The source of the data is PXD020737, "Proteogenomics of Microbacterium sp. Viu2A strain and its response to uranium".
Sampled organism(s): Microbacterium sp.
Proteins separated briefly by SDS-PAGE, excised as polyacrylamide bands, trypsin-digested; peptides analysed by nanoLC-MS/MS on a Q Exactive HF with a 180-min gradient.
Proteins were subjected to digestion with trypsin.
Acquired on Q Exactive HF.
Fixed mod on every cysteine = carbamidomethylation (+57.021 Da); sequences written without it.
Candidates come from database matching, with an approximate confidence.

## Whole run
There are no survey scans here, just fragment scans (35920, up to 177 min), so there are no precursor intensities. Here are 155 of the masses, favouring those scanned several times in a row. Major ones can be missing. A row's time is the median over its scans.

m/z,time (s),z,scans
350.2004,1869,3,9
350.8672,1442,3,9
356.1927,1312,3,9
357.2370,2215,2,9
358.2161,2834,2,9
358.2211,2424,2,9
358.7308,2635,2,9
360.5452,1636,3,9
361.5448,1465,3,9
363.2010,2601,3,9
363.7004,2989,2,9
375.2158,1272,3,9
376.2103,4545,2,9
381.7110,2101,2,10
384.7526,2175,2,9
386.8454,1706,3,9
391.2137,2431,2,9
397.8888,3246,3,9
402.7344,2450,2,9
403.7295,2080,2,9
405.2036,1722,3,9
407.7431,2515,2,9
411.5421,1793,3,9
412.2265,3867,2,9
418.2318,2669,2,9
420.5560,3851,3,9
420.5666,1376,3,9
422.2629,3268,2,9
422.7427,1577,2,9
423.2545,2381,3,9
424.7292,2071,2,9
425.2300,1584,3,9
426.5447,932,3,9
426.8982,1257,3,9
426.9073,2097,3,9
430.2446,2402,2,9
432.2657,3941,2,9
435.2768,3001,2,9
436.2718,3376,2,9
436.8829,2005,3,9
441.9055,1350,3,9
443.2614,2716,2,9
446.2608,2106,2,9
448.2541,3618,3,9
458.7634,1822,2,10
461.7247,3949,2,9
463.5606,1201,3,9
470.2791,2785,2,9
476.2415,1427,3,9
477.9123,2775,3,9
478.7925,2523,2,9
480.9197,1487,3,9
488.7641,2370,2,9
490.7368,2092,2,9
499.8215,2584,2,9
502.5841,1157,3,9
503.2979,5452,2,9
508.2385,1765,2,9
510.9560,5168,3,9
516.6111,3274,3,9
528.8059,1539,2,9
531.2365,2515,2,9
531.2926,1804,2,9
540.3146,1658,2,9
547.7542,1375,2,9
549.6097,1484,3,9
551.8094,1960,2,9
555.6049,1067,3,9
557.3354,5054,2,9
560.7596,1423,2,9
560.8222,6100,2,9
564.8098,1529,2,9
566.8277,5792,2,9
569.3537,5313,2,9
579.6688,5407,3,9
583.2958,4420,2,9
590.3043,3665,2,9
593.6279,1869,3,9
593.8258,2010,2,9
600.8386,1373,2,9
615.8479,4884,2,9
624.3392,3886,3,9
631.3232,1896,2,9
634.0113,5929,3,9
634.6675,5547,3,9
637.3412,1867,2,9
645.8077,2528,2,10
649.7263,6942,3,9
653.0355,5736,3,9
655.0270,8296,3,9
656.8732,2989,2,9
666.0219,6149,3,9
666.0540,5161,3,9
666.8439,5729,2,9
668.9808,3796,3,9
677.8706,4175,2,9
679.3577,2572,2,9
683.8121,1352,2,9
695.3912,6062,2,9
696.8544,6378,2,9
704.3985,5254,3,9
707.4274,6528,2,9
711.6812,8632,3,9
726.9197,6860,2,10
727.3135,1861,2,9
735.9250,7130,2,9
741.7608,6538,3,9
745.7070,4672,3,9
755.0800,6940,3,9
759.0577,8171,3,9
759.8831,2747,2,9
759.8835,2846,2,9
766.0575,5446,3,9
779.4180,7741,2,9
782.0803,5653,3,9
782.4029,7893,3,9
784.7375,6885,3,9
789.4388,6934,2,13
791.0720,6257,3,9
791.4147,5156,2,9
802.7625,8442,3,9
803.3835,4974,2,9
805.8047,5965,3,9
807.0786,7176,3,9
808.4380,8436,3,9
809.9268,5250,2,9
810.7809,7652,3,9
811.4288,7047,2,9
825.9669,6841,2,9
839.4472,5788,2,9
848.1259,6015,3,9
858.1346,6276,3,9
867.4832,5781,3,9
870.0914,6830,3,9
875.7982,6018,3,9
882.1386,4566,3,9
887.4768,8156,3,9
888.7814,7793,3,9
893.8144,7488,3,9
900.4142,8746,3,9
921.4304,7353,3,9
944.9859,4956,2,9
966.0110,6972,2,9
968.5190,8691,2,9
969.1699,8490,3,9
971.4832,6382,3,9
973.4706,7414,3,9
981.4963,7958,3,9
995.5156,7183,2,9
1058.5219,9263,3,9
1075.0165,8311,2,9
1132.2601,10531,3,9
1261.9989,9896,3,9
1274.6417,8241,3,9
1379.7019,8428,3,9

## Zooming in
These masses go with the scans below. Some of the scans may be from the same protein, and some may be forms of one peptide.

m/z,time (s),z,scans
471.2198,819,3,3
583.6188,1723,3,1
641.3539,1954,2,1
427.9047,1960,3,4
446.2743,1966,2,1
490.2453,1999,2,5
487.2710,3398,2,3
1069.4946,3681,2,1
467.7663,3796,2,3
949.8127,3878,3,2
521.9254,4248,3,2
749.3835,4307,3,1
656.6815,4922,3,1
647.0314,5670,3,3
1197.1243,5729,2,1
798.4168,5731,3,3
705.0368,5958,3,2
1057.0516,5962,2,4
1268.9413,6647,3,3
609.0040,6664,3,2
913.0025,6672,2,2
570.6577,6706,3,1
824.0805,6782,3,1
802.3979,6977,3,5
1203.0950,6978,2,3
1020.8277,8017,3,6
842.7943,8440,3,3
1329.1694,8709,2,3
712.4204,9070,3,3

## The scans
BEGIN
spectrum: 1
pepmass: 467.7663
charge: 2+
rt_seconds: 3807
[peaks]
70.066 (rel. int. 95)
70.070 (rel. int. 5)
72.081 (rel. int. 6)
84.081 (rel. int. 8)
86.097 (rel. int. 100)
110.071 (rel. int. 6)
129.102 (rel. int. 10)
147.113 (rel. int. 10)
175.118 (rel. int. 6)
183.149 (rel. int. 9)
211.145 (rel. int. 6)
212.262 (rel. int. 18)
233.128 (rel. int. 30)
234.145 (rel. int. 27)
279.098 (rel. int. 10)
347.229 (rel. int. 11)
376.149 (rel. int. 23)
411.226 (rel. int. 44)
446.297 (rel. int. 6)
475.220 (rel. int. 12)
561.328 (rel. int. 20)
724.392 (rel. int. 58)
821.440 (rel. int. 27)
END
Peak assignments: 147.113 (y1 +K); 234.145 (y2 +S); 347.229 (y3 +L); 446.297 (y4 +V); 561.328 (y5 +D); 724.392 (y6 +Y); 821.440 (y7 +P); 411.226 (y7^2); 211.145 (b2 +LP); 129.102 (y1-H2O); 183.149 (a2); 279.098 (internal-YD); 376.149 (internal-PYD); 475.220 (internal-PYDV); 70.066 (imm(P)); 72.081 (imm(V)); 84.081 (imm(K-NH3)); 86.097 (imm(L/I))
Match: LPYDVLSK [0.99]

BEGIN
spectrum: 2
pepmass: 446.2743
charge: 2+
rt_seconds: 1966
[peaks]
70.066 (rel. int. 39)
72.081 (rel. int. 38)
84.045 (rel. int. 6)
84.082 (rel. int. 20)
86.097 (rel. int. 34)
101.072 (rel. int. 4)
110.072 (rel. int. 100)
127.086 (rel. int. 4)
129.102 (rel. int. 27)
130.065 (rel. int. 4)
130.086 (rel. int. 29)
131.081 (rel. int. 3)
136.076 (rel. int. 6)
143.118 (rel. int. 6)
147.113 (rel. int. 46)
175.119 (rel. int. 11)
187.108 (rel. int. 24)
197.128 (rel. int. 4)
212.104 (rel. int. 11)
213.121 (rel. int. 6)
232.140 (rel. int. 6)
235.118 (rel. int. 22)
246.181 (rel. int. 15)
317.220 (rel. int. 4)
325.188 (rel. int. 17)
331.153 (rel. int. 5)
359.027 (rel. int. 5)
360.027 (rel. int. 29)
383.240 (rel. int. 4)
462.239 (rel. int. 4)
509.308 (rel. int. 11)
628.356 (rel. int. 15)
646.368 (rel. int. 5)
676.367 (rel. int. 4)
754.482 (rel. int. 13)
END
Peak assignments: 147.113 (y1 +K); 246.181 (y2 +V); 317.220 (y3 +A); 754.482 (y7); 235.118 (b2 +HP); 646.368 (b6); 129.102 (y1-H2O); 130.086 (y1-NH3); 331.153 (b3-H2O); 628.356 (b6-H2O); 212.104 (internal-PN); 325.188 (internal-PNI); 509.308 (internal-PNILA); 70.066 (imm(P)); 72.081 (imm(V)); 84.082 (imm(K-NH3)); 86.097 (imm(L/I)); 110.072 (imm(H))
Match: HPNILAVK [0.99]

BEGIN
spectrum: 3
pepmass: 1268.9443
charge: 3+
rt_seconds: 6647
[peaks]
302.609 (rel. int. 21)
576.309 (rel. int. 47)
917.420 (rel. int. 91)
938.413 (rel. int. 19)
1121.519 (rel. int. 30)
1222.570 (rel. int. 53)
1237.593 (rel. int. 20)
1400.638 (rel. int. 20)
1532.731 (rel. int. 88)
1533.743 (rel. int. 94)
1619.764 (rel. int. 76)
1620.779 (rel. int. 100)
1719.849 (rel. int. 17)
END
Peak assignments: 576.309 (y5); 917.420 (y8 +PED); 1121.519 (y10 +GF); 1222.570 (y11 +T); 1532.731 (y14 +PNV); 1619.764 (y15 +S); 938.413 (b9); 1237.593 (b11 +WL); 1400.638 (b12 +Y); 1533.743 (y14 13C); 1620.779 (y15 13C)
Match: LVSEDHAADWLYNGETITAVSPNVTGFPEDSINSR [0.90]

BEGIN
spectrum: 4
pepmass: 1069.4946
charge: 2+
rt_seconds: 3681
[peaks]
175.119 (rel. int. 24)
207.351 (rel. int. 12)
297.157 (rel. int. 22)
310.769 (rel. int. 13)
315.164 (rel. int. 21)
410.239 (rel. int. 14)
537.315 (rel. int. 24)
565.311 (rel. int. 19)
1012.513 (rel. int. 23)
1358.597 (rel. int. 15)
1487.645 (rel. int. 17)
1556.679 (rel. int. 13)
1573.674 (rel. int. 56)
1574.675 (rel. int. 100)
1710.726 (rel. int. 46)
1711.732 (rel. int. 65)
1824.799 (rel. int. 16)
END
Peak assignments: 175.119 (y1 +R); 1012.513 (y9); 1573.674 (y14); 1710.726 (y15 +H); 315.164 (b4); 565.311 (b6 +LH); 1556.679 (y14-NH3); 297.157 (b4-H2O); 410.239 (b5-H2O); 537.315 (a6); 1574.675 (y14 13C); 1711.732 (y15 13C)
Match: AAATLHSEDDDFGQAGTLYR [0.90]

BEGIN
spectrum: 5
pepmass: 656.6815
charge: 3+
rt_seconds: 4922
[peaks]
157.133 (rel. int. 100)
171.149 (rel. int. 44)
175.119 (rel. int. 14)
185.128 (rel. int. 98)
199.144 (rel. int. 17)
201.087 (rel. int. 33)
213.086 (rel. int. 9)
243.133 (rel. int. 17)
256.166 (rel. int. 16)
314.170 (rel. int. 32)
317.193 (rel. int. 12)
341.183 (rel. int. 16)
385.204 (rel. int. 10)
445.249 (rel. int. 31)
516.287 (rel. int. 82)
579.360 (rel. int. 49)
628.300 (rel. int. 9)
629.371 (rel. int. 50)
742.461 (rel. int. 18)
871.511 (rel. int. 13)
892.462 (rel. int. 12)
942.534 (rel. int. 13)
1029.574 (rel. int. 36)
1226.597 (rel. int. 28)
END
Peak assignments: 175.119 (y1 +R); 317.193 (y3 +AA); 445.249 (y4 +Q); 516.287 (y5 +A); 629.371 (y6 +L); 742.461 (y7 +L); 871.511 (y8 +E); 942.534 (y9 +A); 1029.574 (y10 +S); 892.462 (y17^2); 185.128 (b2 +AL); 256.166 (b3 +A); 385.204 (b4 +E); 1226.597 (b12); 157.133 (a2); 201.087 (internal-AE); 213.086 (internal-DP); 243.133 (internal-EL); 314.170 (internal-LAE); 341.183 (internal-PDK)
Match: ALAEVDPDKSAELLAQAAR [0.90]

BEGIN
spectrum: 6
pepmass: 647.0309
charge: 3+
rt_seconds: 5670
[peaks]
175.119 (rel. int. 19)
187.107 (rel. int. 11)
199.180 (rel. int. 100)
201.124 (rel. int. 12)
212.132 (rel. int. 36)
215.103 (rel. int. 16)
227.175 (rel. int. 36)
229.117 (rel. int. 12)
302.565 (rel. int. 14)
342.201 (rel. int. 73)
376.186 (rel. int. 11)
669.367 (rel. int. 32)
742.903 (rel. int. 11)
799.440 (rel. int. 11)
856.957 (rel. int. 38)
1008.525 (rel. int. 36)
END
Peak assignments: 175.119 (y1 +R); 669.367 (y12^2); 742.903 (y13^2 +F); 799.440 (y14^2 +L); 856.957 (y15^2 +D); 227.175 (b2 +LL); 342.201 (b3 +D); 1008.525 (y9-NH3); 199.180 (a2); 201.124 (internal-LD-CO); 229.117 (internal-LD); 376.186 (internal-DLF)
Match: LLDLFAQLPSDQRAPVR [0.90]

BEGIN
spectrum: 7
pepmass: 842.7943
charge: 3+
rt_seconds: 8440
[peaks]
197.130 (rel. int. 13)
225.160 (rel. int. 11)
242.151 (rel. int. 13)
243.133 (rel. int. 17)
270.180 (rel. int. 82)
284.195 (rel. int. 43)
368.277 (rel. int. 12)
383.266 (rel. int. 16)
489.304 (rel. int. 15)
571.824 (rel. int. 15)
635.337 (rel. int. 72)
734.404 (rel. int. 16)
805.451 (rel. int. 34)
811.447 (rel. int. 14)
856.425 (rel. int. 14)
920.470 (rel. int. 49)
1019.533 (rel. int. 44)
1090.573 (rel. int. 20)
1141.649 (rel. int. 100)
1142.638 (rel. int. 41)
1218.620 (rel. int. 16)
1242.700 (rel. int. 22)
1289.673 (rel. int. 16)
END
Peak assignments: 489.304 (y5); 1141.649 (y11); 1242.700 (y12 +T); 284.195 (b3 +GLL); 242.151 (internal-AVA)
Match: GLLESSGGTAVALQTPVEDLVASLAK [0.60]

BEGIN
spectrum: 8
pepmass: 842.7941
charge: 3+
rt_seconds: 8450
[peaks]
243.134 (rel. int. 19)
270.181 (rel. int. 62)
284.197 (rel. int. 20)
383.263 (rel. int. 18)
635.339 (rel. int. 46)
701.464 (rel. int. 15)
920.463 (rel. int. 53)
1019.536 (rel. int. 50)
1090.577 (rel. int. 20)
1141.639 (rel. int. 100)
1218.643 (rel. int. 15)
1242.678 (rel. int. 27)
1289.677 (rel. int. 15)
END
Peak assignments: 701.464 (y7); 1141.639 (y11); 1242.678 (y12 +T); 284.197 (b3 +GLL)
Match: GLLESSGGTAVALQTPVEDLVASLAK [0.60]

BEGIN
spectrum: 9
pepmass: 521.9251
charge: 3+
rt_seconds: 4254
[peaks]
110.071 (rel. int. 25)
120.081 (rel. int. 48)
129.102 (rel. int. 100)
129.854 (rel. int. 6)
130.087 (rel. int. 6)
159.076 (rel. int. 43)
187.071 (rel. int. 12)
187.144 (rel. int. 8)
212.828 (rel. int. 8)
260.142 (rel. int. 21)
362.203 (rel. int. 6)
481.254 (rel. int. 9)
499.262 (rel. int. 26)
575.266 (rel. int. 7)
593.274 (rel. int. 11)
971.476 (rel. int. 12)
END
Peak assignments: 362.203 (y3 +SQK); 499.262 (y4 +H); 187.071 (b2 +DA); 593.274 (b5 +MKF); 129.102 (y1-H2O); 130.087 (y1-NH3); 481.254 (y4-H2O); 575.266 (b5-H2O); 159.076 (a2); 260.142 (internal-MK); 110.071 (imm(H)); 120.081 (imm(F))
Match: DAMKFPDFIHSQK [0.90]

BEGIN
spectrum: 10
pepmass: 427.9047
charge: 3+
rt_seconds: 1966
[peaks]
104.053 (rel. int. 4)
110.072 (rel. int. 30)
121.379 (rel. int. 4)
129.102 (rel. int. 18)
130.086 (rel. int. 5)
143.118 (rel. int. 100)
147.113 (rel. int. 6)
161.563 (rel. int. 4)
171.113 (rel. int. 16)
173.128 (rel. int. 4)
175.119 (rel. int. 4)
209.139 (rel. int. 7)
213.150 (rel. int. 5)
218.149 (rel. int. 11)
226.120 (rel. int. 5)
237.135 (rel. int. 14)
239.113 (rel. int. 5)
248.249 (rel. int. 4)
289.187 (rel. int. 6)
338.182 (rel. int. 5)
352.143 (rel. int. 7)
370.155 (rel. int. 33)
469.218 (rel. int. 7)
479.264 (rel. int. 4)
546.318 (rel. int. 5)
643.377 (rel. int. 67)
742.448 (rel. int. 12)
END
Peak assignments: 147.113 (y1 +K); 218.149 (y2 +A); 289.187 (y3 +A); 643.377 (y7); 742.448 (y8 +V); 171.113 (b2 +AV); 129.102 (y1-H2O); 130.086 (y1-NH3); 143.118 (a2); 209.139 (internal-HV-CO); 237.135 (internal-HV); 239.113 (internal-TH); 338.182 (internal-THV); 352.143 (internal-MTH-H2O); 370.155 (internal-MTH); 104.053 (imm(M)); 110.072 (imm(H))
Match: AVMTHVPGTVAAK [0.99]

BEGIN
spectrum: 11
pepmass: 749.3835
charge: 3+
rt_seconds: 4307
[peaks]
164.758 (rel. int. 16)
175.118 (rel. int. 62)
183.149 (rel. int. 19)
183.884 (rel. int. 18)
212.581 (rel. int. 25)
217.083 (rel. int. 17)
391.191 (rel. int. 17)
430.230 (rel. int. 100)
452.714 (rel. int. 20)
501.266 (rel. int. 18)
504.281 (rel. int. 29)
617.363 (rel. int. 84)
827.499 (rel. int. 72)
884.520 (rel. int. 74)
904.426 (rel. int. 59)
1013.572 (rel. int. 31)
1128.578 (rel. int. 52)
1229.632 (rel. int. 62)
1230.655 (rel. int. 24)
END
Peak assignments: 175.118 (y1 +R); 391.191 (y3 +TD); 504.281 (y4 +L); 617.363 (y5 +I); 827.499 (y7 +PI); 884.520 (y8 +G); 1013.572 (y9 +E); 1128.578 (y10 +D); 1229.632 (y11 +T); 904.426 (b9); 452.714 (b9^2); 217.083 (internal-SE)
Match: GAHSEHTIAITDEGPIILTDR [0.99]

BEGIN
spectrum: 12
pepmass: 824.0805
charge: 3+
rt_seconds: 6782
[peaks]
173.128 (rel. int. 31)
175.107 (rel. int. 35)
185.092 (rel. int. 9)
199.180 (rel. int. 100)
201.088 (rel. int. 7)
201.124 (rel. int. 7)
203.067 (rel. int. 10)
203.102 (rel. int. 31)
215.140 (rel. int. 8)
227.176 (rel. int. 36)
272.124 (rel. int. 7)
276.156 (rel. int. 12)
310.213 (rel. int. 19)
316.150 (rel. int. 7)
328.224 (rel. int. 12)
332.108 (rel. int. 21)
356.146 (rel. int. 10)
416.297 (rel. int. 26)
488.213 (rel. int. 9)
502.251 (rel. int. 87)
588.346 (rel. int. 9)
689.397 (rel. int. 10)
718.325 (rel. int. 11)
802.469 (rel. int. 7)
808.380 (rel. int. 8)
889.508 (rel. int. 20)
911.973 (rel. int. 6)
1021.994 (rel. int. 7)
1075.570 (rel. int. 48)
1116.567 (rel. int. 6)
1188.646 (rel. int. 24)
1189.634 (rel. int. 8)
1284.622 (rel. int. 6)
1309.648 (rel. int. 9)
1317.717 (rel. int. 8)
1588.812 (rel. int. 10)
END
Peak assignments: 276.156 (y2 +EK); 203.102 (y3^2 +E); 502.251 (y4 +P); 718.325 (y6 +TD); 227.176 (b2 +LI); 328.224 (b3 +T); 310.213 (b3-H2O); 199.180 (a2); 173.128 (internal-TV-CO); 201.124 (internal-TV); 215.140 (internal-IT); 316.150 (internal-TVD); 356.146 (internal-PEE)
Match: LITVDAADTFLGHLEGVTDPEEK [0.90]
Likely co-fragmented peptide: TTSDELSFAEAELGESLTGDLRK, charge 3, m/z 823.74; its peaks: 416.297 (y3); 588.346 (y5); 689.397 (y6); 889.508 (y8); 1075.570 (y10); 1588.812 (y15)

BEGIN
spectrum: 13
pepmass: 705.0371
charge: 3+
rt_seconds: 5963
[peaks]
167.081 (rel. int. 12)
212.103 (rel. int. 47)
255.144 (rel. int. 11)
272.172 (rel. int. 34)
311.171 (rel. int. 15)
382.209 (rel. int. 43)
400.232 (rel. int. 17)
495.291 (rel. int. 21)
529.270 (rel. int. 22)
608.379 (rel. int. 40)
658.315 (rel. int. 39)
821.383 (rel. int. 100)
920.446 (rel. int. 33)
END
Peak assignments: 272.172 (y2 +PR); 400.232 (y4 +GA); 529.270 (y5 +E); 658.315 (y6 +E); 821.383 (y7 +Y); 920.446 (y8 +V); 212.103 (b2 +NP); 311.171 (b3 +V); 382.209 (b4 +A); 495.291 (b5 +I); 608.379 (b6 +I); 255.144 (y2-NH3)
Match: NPVAIILSGGPSSVYEEGAPR [0.99]

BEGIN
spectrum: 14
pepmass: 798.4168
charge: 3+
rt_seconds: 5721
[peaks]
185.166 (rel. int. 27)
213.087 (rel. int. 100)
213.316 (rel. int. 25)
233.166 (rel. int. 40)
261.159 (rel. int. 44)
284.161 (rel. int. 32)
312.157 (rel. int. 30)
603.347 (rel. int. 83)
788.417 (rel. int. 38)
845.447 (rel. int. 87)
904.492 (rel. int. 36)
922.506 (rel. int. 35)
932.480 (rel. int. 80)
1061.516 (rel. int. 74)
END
Peak assignments: 603.347 (y6); 788.417 (y9 +GGA); 845.447 (y10 +G); 932.480 (y11 +S); 1061.516 (y12 +E); 261.159 (b2 +FL); 922.506 (b8); 904.492 (b8-H2O); 233.166 (a2); 213.087 (internal-PD); 312.157 (internal-PDV)
Match: FLVQGTLYPDVVESGGGAGTANIK [0.90]

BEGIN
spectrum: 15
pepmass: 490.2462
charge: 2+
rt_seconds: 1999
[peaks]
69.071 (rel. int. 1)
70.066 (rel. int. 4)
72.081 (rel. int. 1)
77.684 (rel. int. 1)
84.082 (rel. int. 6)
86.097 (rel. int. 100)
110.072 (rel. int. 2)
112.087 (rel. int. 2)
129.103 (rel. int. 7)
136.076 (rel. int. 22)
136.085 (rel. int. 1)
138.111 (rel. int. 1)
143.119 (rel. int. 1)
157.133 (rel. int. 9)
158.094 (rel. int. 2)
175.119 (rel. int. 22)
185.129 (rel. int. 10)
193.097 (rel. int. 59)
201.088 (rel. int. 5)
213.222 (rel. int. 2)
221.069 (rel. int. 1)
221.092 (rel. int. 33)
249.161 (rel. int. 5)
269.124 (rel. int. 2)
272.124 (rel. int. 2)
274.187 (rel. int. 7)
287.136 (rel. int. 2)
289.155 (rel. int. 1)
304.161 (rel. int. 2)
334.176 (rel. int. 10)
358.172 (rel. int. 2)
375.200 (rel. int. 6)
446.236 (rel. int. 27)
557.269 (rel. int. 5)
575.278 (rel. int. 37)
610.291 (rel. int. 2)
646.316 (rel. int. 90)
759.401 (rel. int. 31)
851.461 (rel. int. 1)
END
Peak assignments: 175.119 (y1 +R); 304.161 (y2 +E); 375.200 (y3 +A); 446.236 (y4 +A); 575.278 (y5 +E); 646.316 (y6 +A); 759.401 (y7 +I); 221.092 (b2 +GY); 334.176 (b3 +I); 158.094 (y1-NH3); 287.136 (y2-NH3); 358.172 (y3-NH3); 557.269 (y5-H2O); 193.097 (a2); 157.133 (internal-IA-CO); 185.129 (internal-IA); 201.088 (internal-AE); 272.124 (internal-AEA); 86.097 (imm(L/I)); 112.087 (imm(R-NH3)); 136.076 (imm(Y))
Match: GYIAEAAER [0.99]

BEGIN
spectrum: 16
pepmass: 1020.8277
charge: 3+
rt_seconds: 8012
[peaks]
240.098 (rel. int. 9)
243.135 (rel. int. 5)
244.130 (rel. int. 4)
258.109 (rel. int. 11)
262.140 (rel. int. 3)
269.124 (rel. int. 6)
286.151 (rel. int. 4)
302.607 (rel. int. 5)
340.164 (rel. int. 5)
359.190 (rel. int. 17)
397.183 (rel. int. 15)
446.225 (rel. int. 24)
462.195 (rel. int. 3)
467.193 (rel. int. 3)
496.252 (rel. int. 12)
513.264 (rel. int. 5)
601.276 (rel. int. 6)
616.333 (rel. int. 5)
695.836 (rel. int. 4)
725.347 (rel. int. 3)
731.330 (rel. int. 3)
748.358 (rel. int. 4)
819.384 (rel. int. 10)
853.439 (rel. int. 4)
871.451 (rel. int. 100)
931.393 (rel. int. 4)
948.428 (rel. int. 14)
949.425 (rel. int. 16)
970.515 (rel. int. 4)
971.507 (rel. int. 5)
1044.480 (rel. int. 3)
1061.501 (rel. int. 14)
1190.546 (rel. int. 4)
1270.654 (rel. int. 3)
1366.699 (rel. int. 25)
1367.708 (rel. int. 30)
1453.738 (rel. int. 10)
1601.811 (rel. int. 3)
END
Peak assignments: 262.140 (y2 +DK); 359.190 (y3 +P); 446.225 (y4 +S); 616.333 (y6 +GI); 871.451 (y9 +PGT); 970.515 (y10 +V); 1366.699 (y14); 1453.738 (y15 +S); 340.164 (b3 +NPQ); 601.276 (b5 +NF); 819.384 (b7 +FA); 948.428 (b8 +E); 1061.501 (b9 +I); 1190.546 (b10 +E); 244.130 (y2-H2O); 853.439 (y9-H2O); 931.393 (b8-NH3); 1044.480 (b9-NH3); 240.098 (internal-EQ-H2O); 243.135 (internal-EI); 258.109 (internal-EQ); 269.124 (internal-PGN); 397.183 (internal-PGNQ); 496.252 (internal-PGNQV); 513.264 (internal-PGTGIS); 949.425 (b8 13C); 1367.708 (y14 13C)
Match: NPQNFFAEIEQAAFSPGNQVPGTGISPDK [0.99]

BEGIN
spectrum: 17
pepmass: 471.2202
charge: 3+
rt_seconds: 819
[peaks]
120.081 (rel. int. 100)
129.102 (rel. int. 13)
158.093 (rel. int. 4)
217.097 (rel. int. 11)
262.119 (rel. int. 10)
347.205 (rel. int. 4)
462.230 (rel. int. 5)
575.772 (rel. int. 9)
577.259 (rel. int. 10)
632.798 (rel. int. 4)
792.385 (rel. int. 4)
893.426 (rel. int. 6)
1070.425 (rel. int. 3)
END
Peak assignments: 347.205 (y3 +ATR); 462.230 (y4 +D); 577.259 (y5 +D); 792.385 (y7 +SK); 893.426 (y8 +T); 575.772 (y11^2 +AGE); 632.798 (y12^2 +N); 262.119 (b2 +FN); 158.093 (y1-NH3); 120.081 (imm(F))
Match: FNAGETSKDDATR [0.99]

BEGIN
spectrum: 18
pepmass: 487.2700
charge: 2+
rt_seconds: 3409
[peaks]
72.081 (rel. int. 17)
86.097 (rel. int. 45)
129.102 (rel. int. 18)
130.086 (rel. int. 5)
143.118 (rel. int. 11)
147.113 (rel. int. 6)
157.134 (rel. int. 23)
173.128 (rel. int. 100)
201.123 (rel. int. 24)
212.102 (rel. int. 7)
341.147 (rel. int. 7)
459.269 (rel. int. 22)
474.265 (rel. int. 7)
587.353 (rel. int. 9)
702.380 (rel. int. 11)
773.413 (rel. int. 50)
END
Peak assignments: 474.265 (y4); 587.353 (y5 +L); 702.380 (y6 +D); 773.413 (y7 +A); 201.123 (b2 +SI); 173.128 (a2); 72.081 (imm(V)); 86.097 (imm(L/I))
Match: SIADLAVER [0.99]

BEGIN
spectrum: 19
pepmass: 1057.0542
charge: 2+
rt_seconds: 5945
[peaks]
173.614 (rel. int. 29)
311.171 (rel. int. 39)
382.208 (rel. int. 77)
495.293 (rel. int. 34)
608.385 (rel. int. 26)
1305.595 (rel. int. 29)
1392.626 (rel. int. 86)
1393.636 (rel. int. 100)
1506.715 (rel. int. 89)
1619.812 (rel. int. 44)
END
The same neutral mass as scan 13, at another charge and at about the same time. Shared peaks include that scan's b3, b4, b5 and b6.
Peak assignments: 1305.595 (y13); 1392.626 (y14 +S); 311.171 (b3 +NPV); 382.208 (b4 +A); 495.293 (b5 +I); 608.385 (b6 +I); 1393.636 (y14 13C)
Match: NPVAIILSGGPSSVYEEGAPR [0.90]

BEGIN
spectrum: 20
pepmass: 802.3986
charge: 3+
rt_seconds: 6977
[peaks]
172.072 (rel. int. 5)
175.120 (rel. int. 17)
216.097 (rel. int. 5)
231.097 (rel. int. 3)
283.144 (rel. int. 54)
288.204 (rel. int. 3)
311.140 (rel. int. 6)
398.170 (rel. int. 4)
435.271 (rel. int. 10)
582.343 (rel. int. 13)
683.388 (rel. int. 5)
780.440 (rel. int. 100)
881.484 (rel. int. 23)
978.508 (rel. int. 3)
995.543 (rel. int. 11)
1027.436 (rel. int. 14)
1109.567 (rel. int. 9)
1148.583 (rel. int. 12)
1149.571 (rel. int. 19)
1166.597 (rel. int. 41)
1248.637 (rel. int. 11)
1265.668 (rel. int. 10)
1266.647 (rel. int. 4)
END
Peak assignments: 175.120 (y1 +R); 288.204 (y2 +L); 435.271 (y3 +F); 582.343 (y4 +F); 683.388 (y5 +T); 780.440 (y6 +P); 881.484 (y7 +T); 995.543 (y8 +N); 1109.567 (y9 +N); 1166.597 (y10 +G); 1265.668 (y11 +V); 311.140 (b2 +FY); 398.170 (b3 +S); 1027.436 (b9); 978.508 (y8-NH3); 1148.583 (y10-H2O); 1149.571 (y10-NH3); 1248.637 (y11-NH3); 283.144 (a2); 172.072 (internal-GN); 216.097 (internal-NT); 231.097 (internal-TE)
Match: FYSTEGNLDIVGNNTPTFFLR [0.99]

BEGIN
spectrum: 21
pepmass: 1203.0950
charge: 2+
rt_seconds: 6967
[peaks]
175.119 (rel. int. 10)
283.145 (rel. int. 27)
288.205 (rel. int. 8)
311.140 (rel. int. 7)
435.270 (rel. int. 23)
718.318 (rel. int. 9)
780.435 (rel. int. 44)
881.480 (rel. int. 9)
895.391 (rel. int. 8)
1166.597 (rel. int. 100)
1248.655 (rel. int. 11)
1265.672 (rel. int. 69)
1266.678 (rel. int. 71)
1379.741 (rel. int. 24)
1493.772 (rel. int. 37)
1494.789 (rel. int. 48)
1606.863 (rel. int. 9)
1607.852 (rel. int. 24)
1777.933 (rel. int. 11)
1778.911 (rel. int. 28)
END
Same neutral mass as scan 20, in a different charge state and at about the same time. The peaks in common include scan 20's b2, y1, y2, y3, y6, y7, y10 and y11.
Peak assignments: 175.119 (y1 +R); 288.205 (y2 +L); 435.270 (y3 +F); 780.435 (y6 +PTF); 881.480 (y7 +T); 1166.597 (y10 +GNN); 1265.672 (y11 +V); 1493.772 (y13 +DI); 1606.863 (y14 +L); 1777.933 (y16 +GN); 311.140 (b2 +FY); 1248.655 (y11-NH3); 895.391 (b8-NH3); 283.145 (a2); 1266.678 (y11 13C)
Match: FYSTEGNLDIVGNNTPTFFLR [0.99]

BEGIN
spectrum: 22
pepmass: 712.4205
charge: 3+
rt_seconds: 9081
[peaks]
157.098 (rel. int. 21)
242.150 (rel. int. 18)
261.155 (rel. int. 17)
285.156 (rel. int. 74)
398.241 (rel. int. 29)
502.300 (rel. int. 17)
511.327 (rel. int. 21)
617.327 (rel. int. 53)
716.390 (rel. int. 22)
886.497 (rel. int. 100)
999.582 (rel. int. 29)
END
Peak assignments: 261.155 (y3 +GGK); 502.300 (y6 +AAV); 617.327 (y7 +D); 716.390 (y8 +V); 886.497 (y10 +GL); 999.582 (y11 +L); 157.098 (b2 +GV); 285.156 (b3 +Q); 398.241 (b4 +L); 511.327 (b5 +I); 242.150 (internal-QL)
Match: GVQLIQVPTTVLGLVDAAVGGK [0.90]

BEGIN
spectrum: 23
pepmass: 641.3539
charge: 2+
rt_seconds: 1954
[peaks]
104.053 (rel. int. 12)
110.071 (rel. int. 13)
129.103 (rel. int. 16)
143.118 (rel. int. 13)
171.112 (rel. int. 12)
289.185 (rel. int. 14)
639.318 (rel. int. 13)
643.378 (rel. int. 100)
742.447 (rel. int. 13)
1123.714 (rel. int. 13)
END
The same neutral mass as scan 10, at another charge and at about the same time. Shared peaks include that scan's b2, y3, y7 and y8.
Peak assignments: 289.185 (y3 +AAK); 643.378 (y7); 742.447 (y8 +V); 171.112 (b2 +AV); 639.318 (b6); 129.103 (y1-H2O); 143.118 (a2); 104.053 (imm(M)); 110.071 (imm(H))
Match: AVMTHVPGTVAAK [0.90]

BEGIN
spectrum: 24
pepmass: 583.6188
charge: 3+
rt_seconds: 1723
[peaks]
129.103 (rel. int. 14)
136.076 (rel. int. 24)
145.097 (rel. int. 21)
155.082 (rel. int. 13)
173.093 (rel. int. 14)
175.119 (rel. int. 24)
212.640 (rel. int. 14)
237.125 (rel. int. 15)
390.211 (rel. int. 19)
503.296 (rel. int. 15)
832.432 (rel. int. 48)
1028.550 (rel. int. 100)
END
Peak assignments: 175.119 (y1 +R); 390.211 (y3 +SQ); 503.296 (y4 +L); 832.432 (y7 +SNQ); 1028.550 (y9 +PV); 173.093 (b2 +AT); 155.082 (b2-H2O); 145.097 (a2); 136.076 (imm(Y))
Match: ATYM(+15.99)THPVSNQLSQR [0.90]

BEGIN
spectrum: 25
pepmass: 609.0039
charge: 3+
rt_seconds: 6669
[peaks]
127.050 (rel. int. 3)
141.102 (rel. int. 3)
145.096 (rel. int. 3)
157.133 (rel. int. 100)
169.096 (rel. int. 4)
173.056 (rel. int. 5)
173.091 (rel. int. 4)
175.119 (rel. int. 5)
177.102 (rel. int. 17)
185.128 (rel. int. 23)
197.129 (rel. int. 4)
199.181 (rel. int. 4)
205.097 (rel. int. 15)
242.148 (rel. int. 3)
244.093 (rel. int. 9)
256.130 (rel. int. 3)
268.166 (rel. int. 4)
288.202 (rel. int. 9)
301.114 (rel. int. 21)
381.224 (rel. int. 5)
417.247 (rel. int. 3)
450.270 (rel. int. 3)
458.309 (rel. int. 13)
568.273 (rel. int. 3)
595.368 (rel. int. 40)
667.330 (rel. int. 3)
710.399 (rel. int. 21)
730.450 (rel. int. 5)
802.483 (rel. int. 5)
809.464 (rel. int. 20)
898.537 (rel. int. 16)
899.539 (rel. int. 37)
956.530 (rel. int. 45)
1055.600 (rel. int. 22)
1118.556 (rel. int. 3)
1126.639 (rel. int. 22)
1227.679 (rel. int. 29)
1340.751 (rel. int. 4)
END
Peak assignments: 175.119 (y1 +R); 288.202 (y2 +L); 458.309 (y4 +GL); 595.368 (y5 +H); 710.399 (y6 +D); 809.464 (y7 +V); 956.530 (y8 +F); 1055.600 (y9 +V); 1126.639 (y10 +A); 1227.679 (y11 +T); 1340.751 (y12 +L); 185.128 (b2 +AI); 242.148 (b3 +G); 157.133 (a2); 145.096 (internal-TA-CO); 173.056 (internal-GD); 173.091 (internal-TA); 244.093 (internal-DQ); 301.114 (internal-GDQ); 417.247 (internal-AVFV)
Match: AIGDQLTAVFVDHGLLR [0.99]

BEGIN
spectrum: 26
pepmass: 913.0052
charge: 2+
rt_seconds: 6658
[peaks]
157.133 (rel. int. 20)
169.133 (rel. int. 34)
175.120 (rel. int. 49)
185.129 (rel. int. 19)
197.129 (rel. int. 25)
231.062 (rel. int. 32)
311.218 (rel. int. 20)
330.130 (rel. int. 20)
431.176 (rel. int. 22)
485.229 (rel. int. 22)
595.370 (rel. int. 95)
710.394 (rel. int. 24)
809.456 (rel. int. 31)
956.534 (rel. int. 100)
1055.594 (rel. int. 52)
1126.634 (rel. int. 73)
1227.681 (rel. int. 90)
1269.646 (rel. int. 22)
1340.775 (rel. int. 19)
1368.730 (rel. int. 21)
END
The same neutral mass as scan 25, in a different charge state and at about the same time. The peaks in common include that scan's y5, y6, y7, y8, y9, y10, y11 and y12.
Peak assignments: 175.120 (y1 +R); 595.370 (y5); 710.394 (y6 +D); 809.456 (y7 +V); 956.534 (y8 +F); 1055.594 (y9 +V); 1126.634 (y10 +A); 1227.681 (y11 +T); 1340.775 (y12 +L); 185.129 (b2 +AI); 485.229 (b5 +GDQ); 157.133 (a2)
Match: AIGDQLTAVFVDHGLLR [0.99]

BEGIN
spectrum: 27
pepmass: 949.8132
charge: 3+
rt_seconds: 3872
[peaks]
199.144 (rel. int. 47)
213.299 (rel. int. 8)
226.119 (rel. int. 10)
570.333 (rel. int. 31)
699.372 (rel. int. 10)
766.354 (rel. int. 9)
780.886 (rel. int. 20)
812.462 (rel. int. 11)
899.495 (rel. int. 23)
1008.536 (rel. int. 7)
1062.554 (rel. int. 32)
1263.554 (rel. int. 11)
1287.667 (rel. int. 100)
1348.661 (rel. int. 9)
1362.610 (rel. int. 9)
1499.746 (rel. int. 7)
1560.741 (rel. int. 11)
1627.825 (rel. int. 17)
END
Peak assignments: 570.333 (y5); 699.372 (y6 +E); 812.462 (y7 +L); 899.495 (y8 +S); 1062.554 (y9 +Y); 1287.667 (y11 +PQ); 1499.746 (y13 +PD); 1627.825 (y15 +GA); 199.144 (b2 +VV); 1008.536 (b9); 1348.661 (b13); 1560.741 (b15 +PD); 780.886 (b15^2); 226.119 (internal-PQ)
Match: VVVCSHLGRPDGAPDPQYSLEPVAQR [0.90]

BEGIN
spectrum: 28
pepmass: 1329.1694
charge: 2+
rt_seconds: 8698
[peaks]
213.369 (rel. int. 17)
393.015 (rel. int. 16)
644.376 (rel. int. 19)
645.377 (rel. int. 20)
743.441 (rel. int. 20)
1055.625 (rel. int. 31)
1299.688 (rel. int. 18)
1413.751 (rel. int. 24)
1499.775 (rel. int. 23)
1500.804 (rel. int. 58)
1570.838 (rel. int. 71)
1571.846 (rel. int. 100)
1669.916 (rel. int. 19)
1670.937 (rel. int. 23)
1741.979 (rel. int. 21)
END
Peak assignments: 644.376 (y5); 743.441 (y6 +V); 1055.625 (y10); 1299.688 (y12 +ED); 1570.838 (y15 +ASL); 1669.916 (y16 +V); 1571.846 (y15 13C)
Match: DTVGESAQEAVASLEDGGVVVIENLR [0.60]

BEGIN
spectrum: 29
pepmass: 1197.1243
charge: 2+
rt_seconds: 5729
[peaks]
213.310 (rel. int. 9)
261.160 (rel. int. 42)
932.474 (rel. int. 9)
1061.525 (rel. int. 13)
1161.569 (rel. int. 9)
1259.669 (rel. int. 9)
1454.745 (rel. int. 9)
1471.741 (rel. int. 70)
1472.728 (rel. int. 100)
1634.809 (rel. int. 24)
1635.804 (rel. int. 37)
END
The same neutral mass as scan 14, at another charge and at about the same time. Recurring here: scan 14's b2, y11 and y12.
Peak assignments: 932.474 (y11); 1061.525 (y12 +E); 1259.669 (y14 +VV); 1471.741 (y16 +PD); 1634.809 (y17 +Y); 261.160 (b2 +FL); 1635.804 (y17 13C)
Match: FLVQGTLYPDVVESGGGAGTANIK [0.90]

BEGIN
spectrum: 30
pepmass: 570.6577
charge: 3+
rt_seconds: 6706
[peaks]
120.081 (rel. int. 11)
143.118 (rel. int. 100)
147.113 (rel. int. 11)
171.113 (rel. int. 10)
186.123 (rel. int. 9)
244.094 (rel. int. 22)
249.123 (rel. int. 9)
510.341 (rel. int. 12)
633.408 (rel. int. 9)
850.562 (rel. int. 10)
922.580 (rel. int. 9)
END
Peak assignments: 147.113 (y1 +K); 510.341 (y4 +HLL); 850.562 (y8); 171.113 (b2 +GI); 143.118 (a2); 244.094 (internal-EN); 120.081 (imm(F))
Match: GIENVEFAAGLVHLLK [0.90]

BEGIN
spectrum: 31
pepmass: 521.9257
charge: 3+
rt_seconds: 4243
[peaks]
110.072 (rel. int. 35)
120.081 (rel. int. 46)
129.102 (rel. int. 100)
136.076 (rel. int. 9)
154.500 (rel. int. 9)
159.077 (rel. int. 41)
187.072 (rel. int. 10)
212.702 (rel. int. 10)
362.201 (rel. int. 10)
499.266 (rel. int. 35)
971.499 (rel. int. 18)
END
Same precursor as scan 9 and at about the same time. Recurring here: scan 9's b2, y3 and y4.
Peak assignments: 362.201 (y3 +SQK); 499.266 (y4 +H); 971.499 (y8); 187.072 (b2 +DA); 129.102 (y1-H2O); 159.077 (a2); 110.072 (imm(H)); 120.081 (imm(F))
Match: DAMKFPDFIHSQK [0.90]

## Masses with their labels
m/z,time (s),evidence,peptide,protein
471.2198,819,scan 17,FNAGETSKDDATR,pgk
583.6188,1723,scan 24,ATYM(+15.99)THPVSNQLSQR,Flagellar biosynthesis protein (A0AAD4A0D7)
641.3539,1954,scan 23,AVMTHVPGTVAAK,dapA
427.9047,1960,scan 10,AVMTHVPGTVAAK,dapA
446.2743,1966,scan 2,HPNILAVK,dapA
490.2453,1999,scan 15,GYIAEAAER,pgk
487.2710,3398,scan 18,SIADLAVER,clpX
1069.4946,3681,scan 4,AAATLHSEDDDFGQAGTLYR,Catalase (A0ACD4B5A3)
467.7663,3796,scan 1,LPYDVLSK,guaA
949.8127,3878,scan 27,VVVCSHLGRPDGAPDPQYSLEPVAQR,pgk
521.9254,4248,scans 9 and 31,DAMKFPDFIHSQK,Catalase (A0ACD4B5A3)
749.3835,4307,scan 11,GAHSEHTIAITDEGPIILTDR,Methionine aminopeptidase (A0A4Y4B6L1)
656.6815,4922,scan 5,ALAEVDPDKSAELLAQAAR,ABC transporter substrate-binding protein (A0AAD3ZZX5)
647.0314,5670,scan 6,LLDLFAQLPSDQRAPVR,Tetratricopeptide repeat protein (A0ACD4B1L1)
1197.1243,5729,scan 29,FLVQGTLYPDVVESGGGAGTANIK,guaA
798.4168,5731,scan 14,FLVQGTLYPDVVESGGGAGTANIK,guaA
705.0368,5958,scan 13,NPVAIILSGGPSSVYEEGAPR,guaA
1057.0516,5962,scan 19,NPVAIILSGGPSSVYEEGAPR,guaA
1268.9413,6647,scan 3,LVSEDHAADWLYNGETITAVSPNVTGFPEDSINSR,ABC transporter substrate-binding protein (A0AAD3ZZX5)
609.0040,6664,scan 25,AIGDQLTAVFVDHGLLR,guaA
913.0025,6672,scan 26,AIGDQLTAVFVDHGLLR,guaA
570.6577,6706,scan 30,GIENVEFAAGLVHLLK,methylmalonate-semialdehyde dehydrogenase (CoA acylating) (A0AAD3X3M2)
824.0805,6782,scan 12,LITVDAADTFLGHLEGVTDPEEK,guaA
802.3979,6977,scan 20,FYSTEGNLDIVGNNTPTFFLR,Catalase (A0ACD4B5A3)
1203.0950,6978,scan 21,FYSTEGNLDIVGNNTPTFFLR,Catalase (A0ACD4B5A3)
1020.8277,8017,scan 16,NPQNFFAEIEQAAFSPGNQVPGTGISPDK,Catalase (A0ACD4B5A3)
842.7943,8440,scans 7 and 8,GLLESSGGTAVALQTPVEDLVASLAK (uncertain),"MetQ/NlpA family ABC transporter substrate-binding protein (A0ACD4B9F6), if the peptide is right"
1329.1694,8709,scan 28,DTVGESAQEAVASLEDGGVVVIENLR (uncertain),"pgk, if the peptide is right"
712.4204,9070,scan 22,GVQLIQVPTTVLGLVDAAVGGK,aroB

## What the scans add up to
- Scans 1, 12, 13, 14, 19, 25, 26 and 29: 5 peptides of Glutamine-hydrolyzing GMP synthase (guaA, A0ACD4B9A3, Microbacterium maritypicum). These scans cover residues 52-72, 245-261, 280-302, 335-358 and 491-498 of its 528 residues.
- Scans 2, 10 and 23: 2 peptides of 4-hydroxy-tetrahydrodipicolinate synthase (dapA, A0ACD4B237, Microbacterium maritypicum). These scans cover residues 160-167 and 246-258 of its 325 residues.
- Scans 3 and 5: 2 peptides of ABC transporter substrate-binding protein (F6W70_06190, A0AAD3ZZX5, Microbacterium maritypicum). These scans cover residues 441-494 of its 506 residues.
- Scans 4, 9, 16, 20, 21 and 31: 4 peptides of Catalase (NMQ05_17620, A0ACD4B5A3, Microbacterium maritypicum). These scans cover residues 114-147, 299-327 and 414-433 of its 483 residues.
- Scans 15, 17 and 27: 3 peptides of Phosphoglycerate kinase (pgk, A0AAD3X5J6, Microbacterium maritypicum). These scans cover residues 55-80, 120-132 and 253-261 of its 404 residues. Scan 28 may belong here too.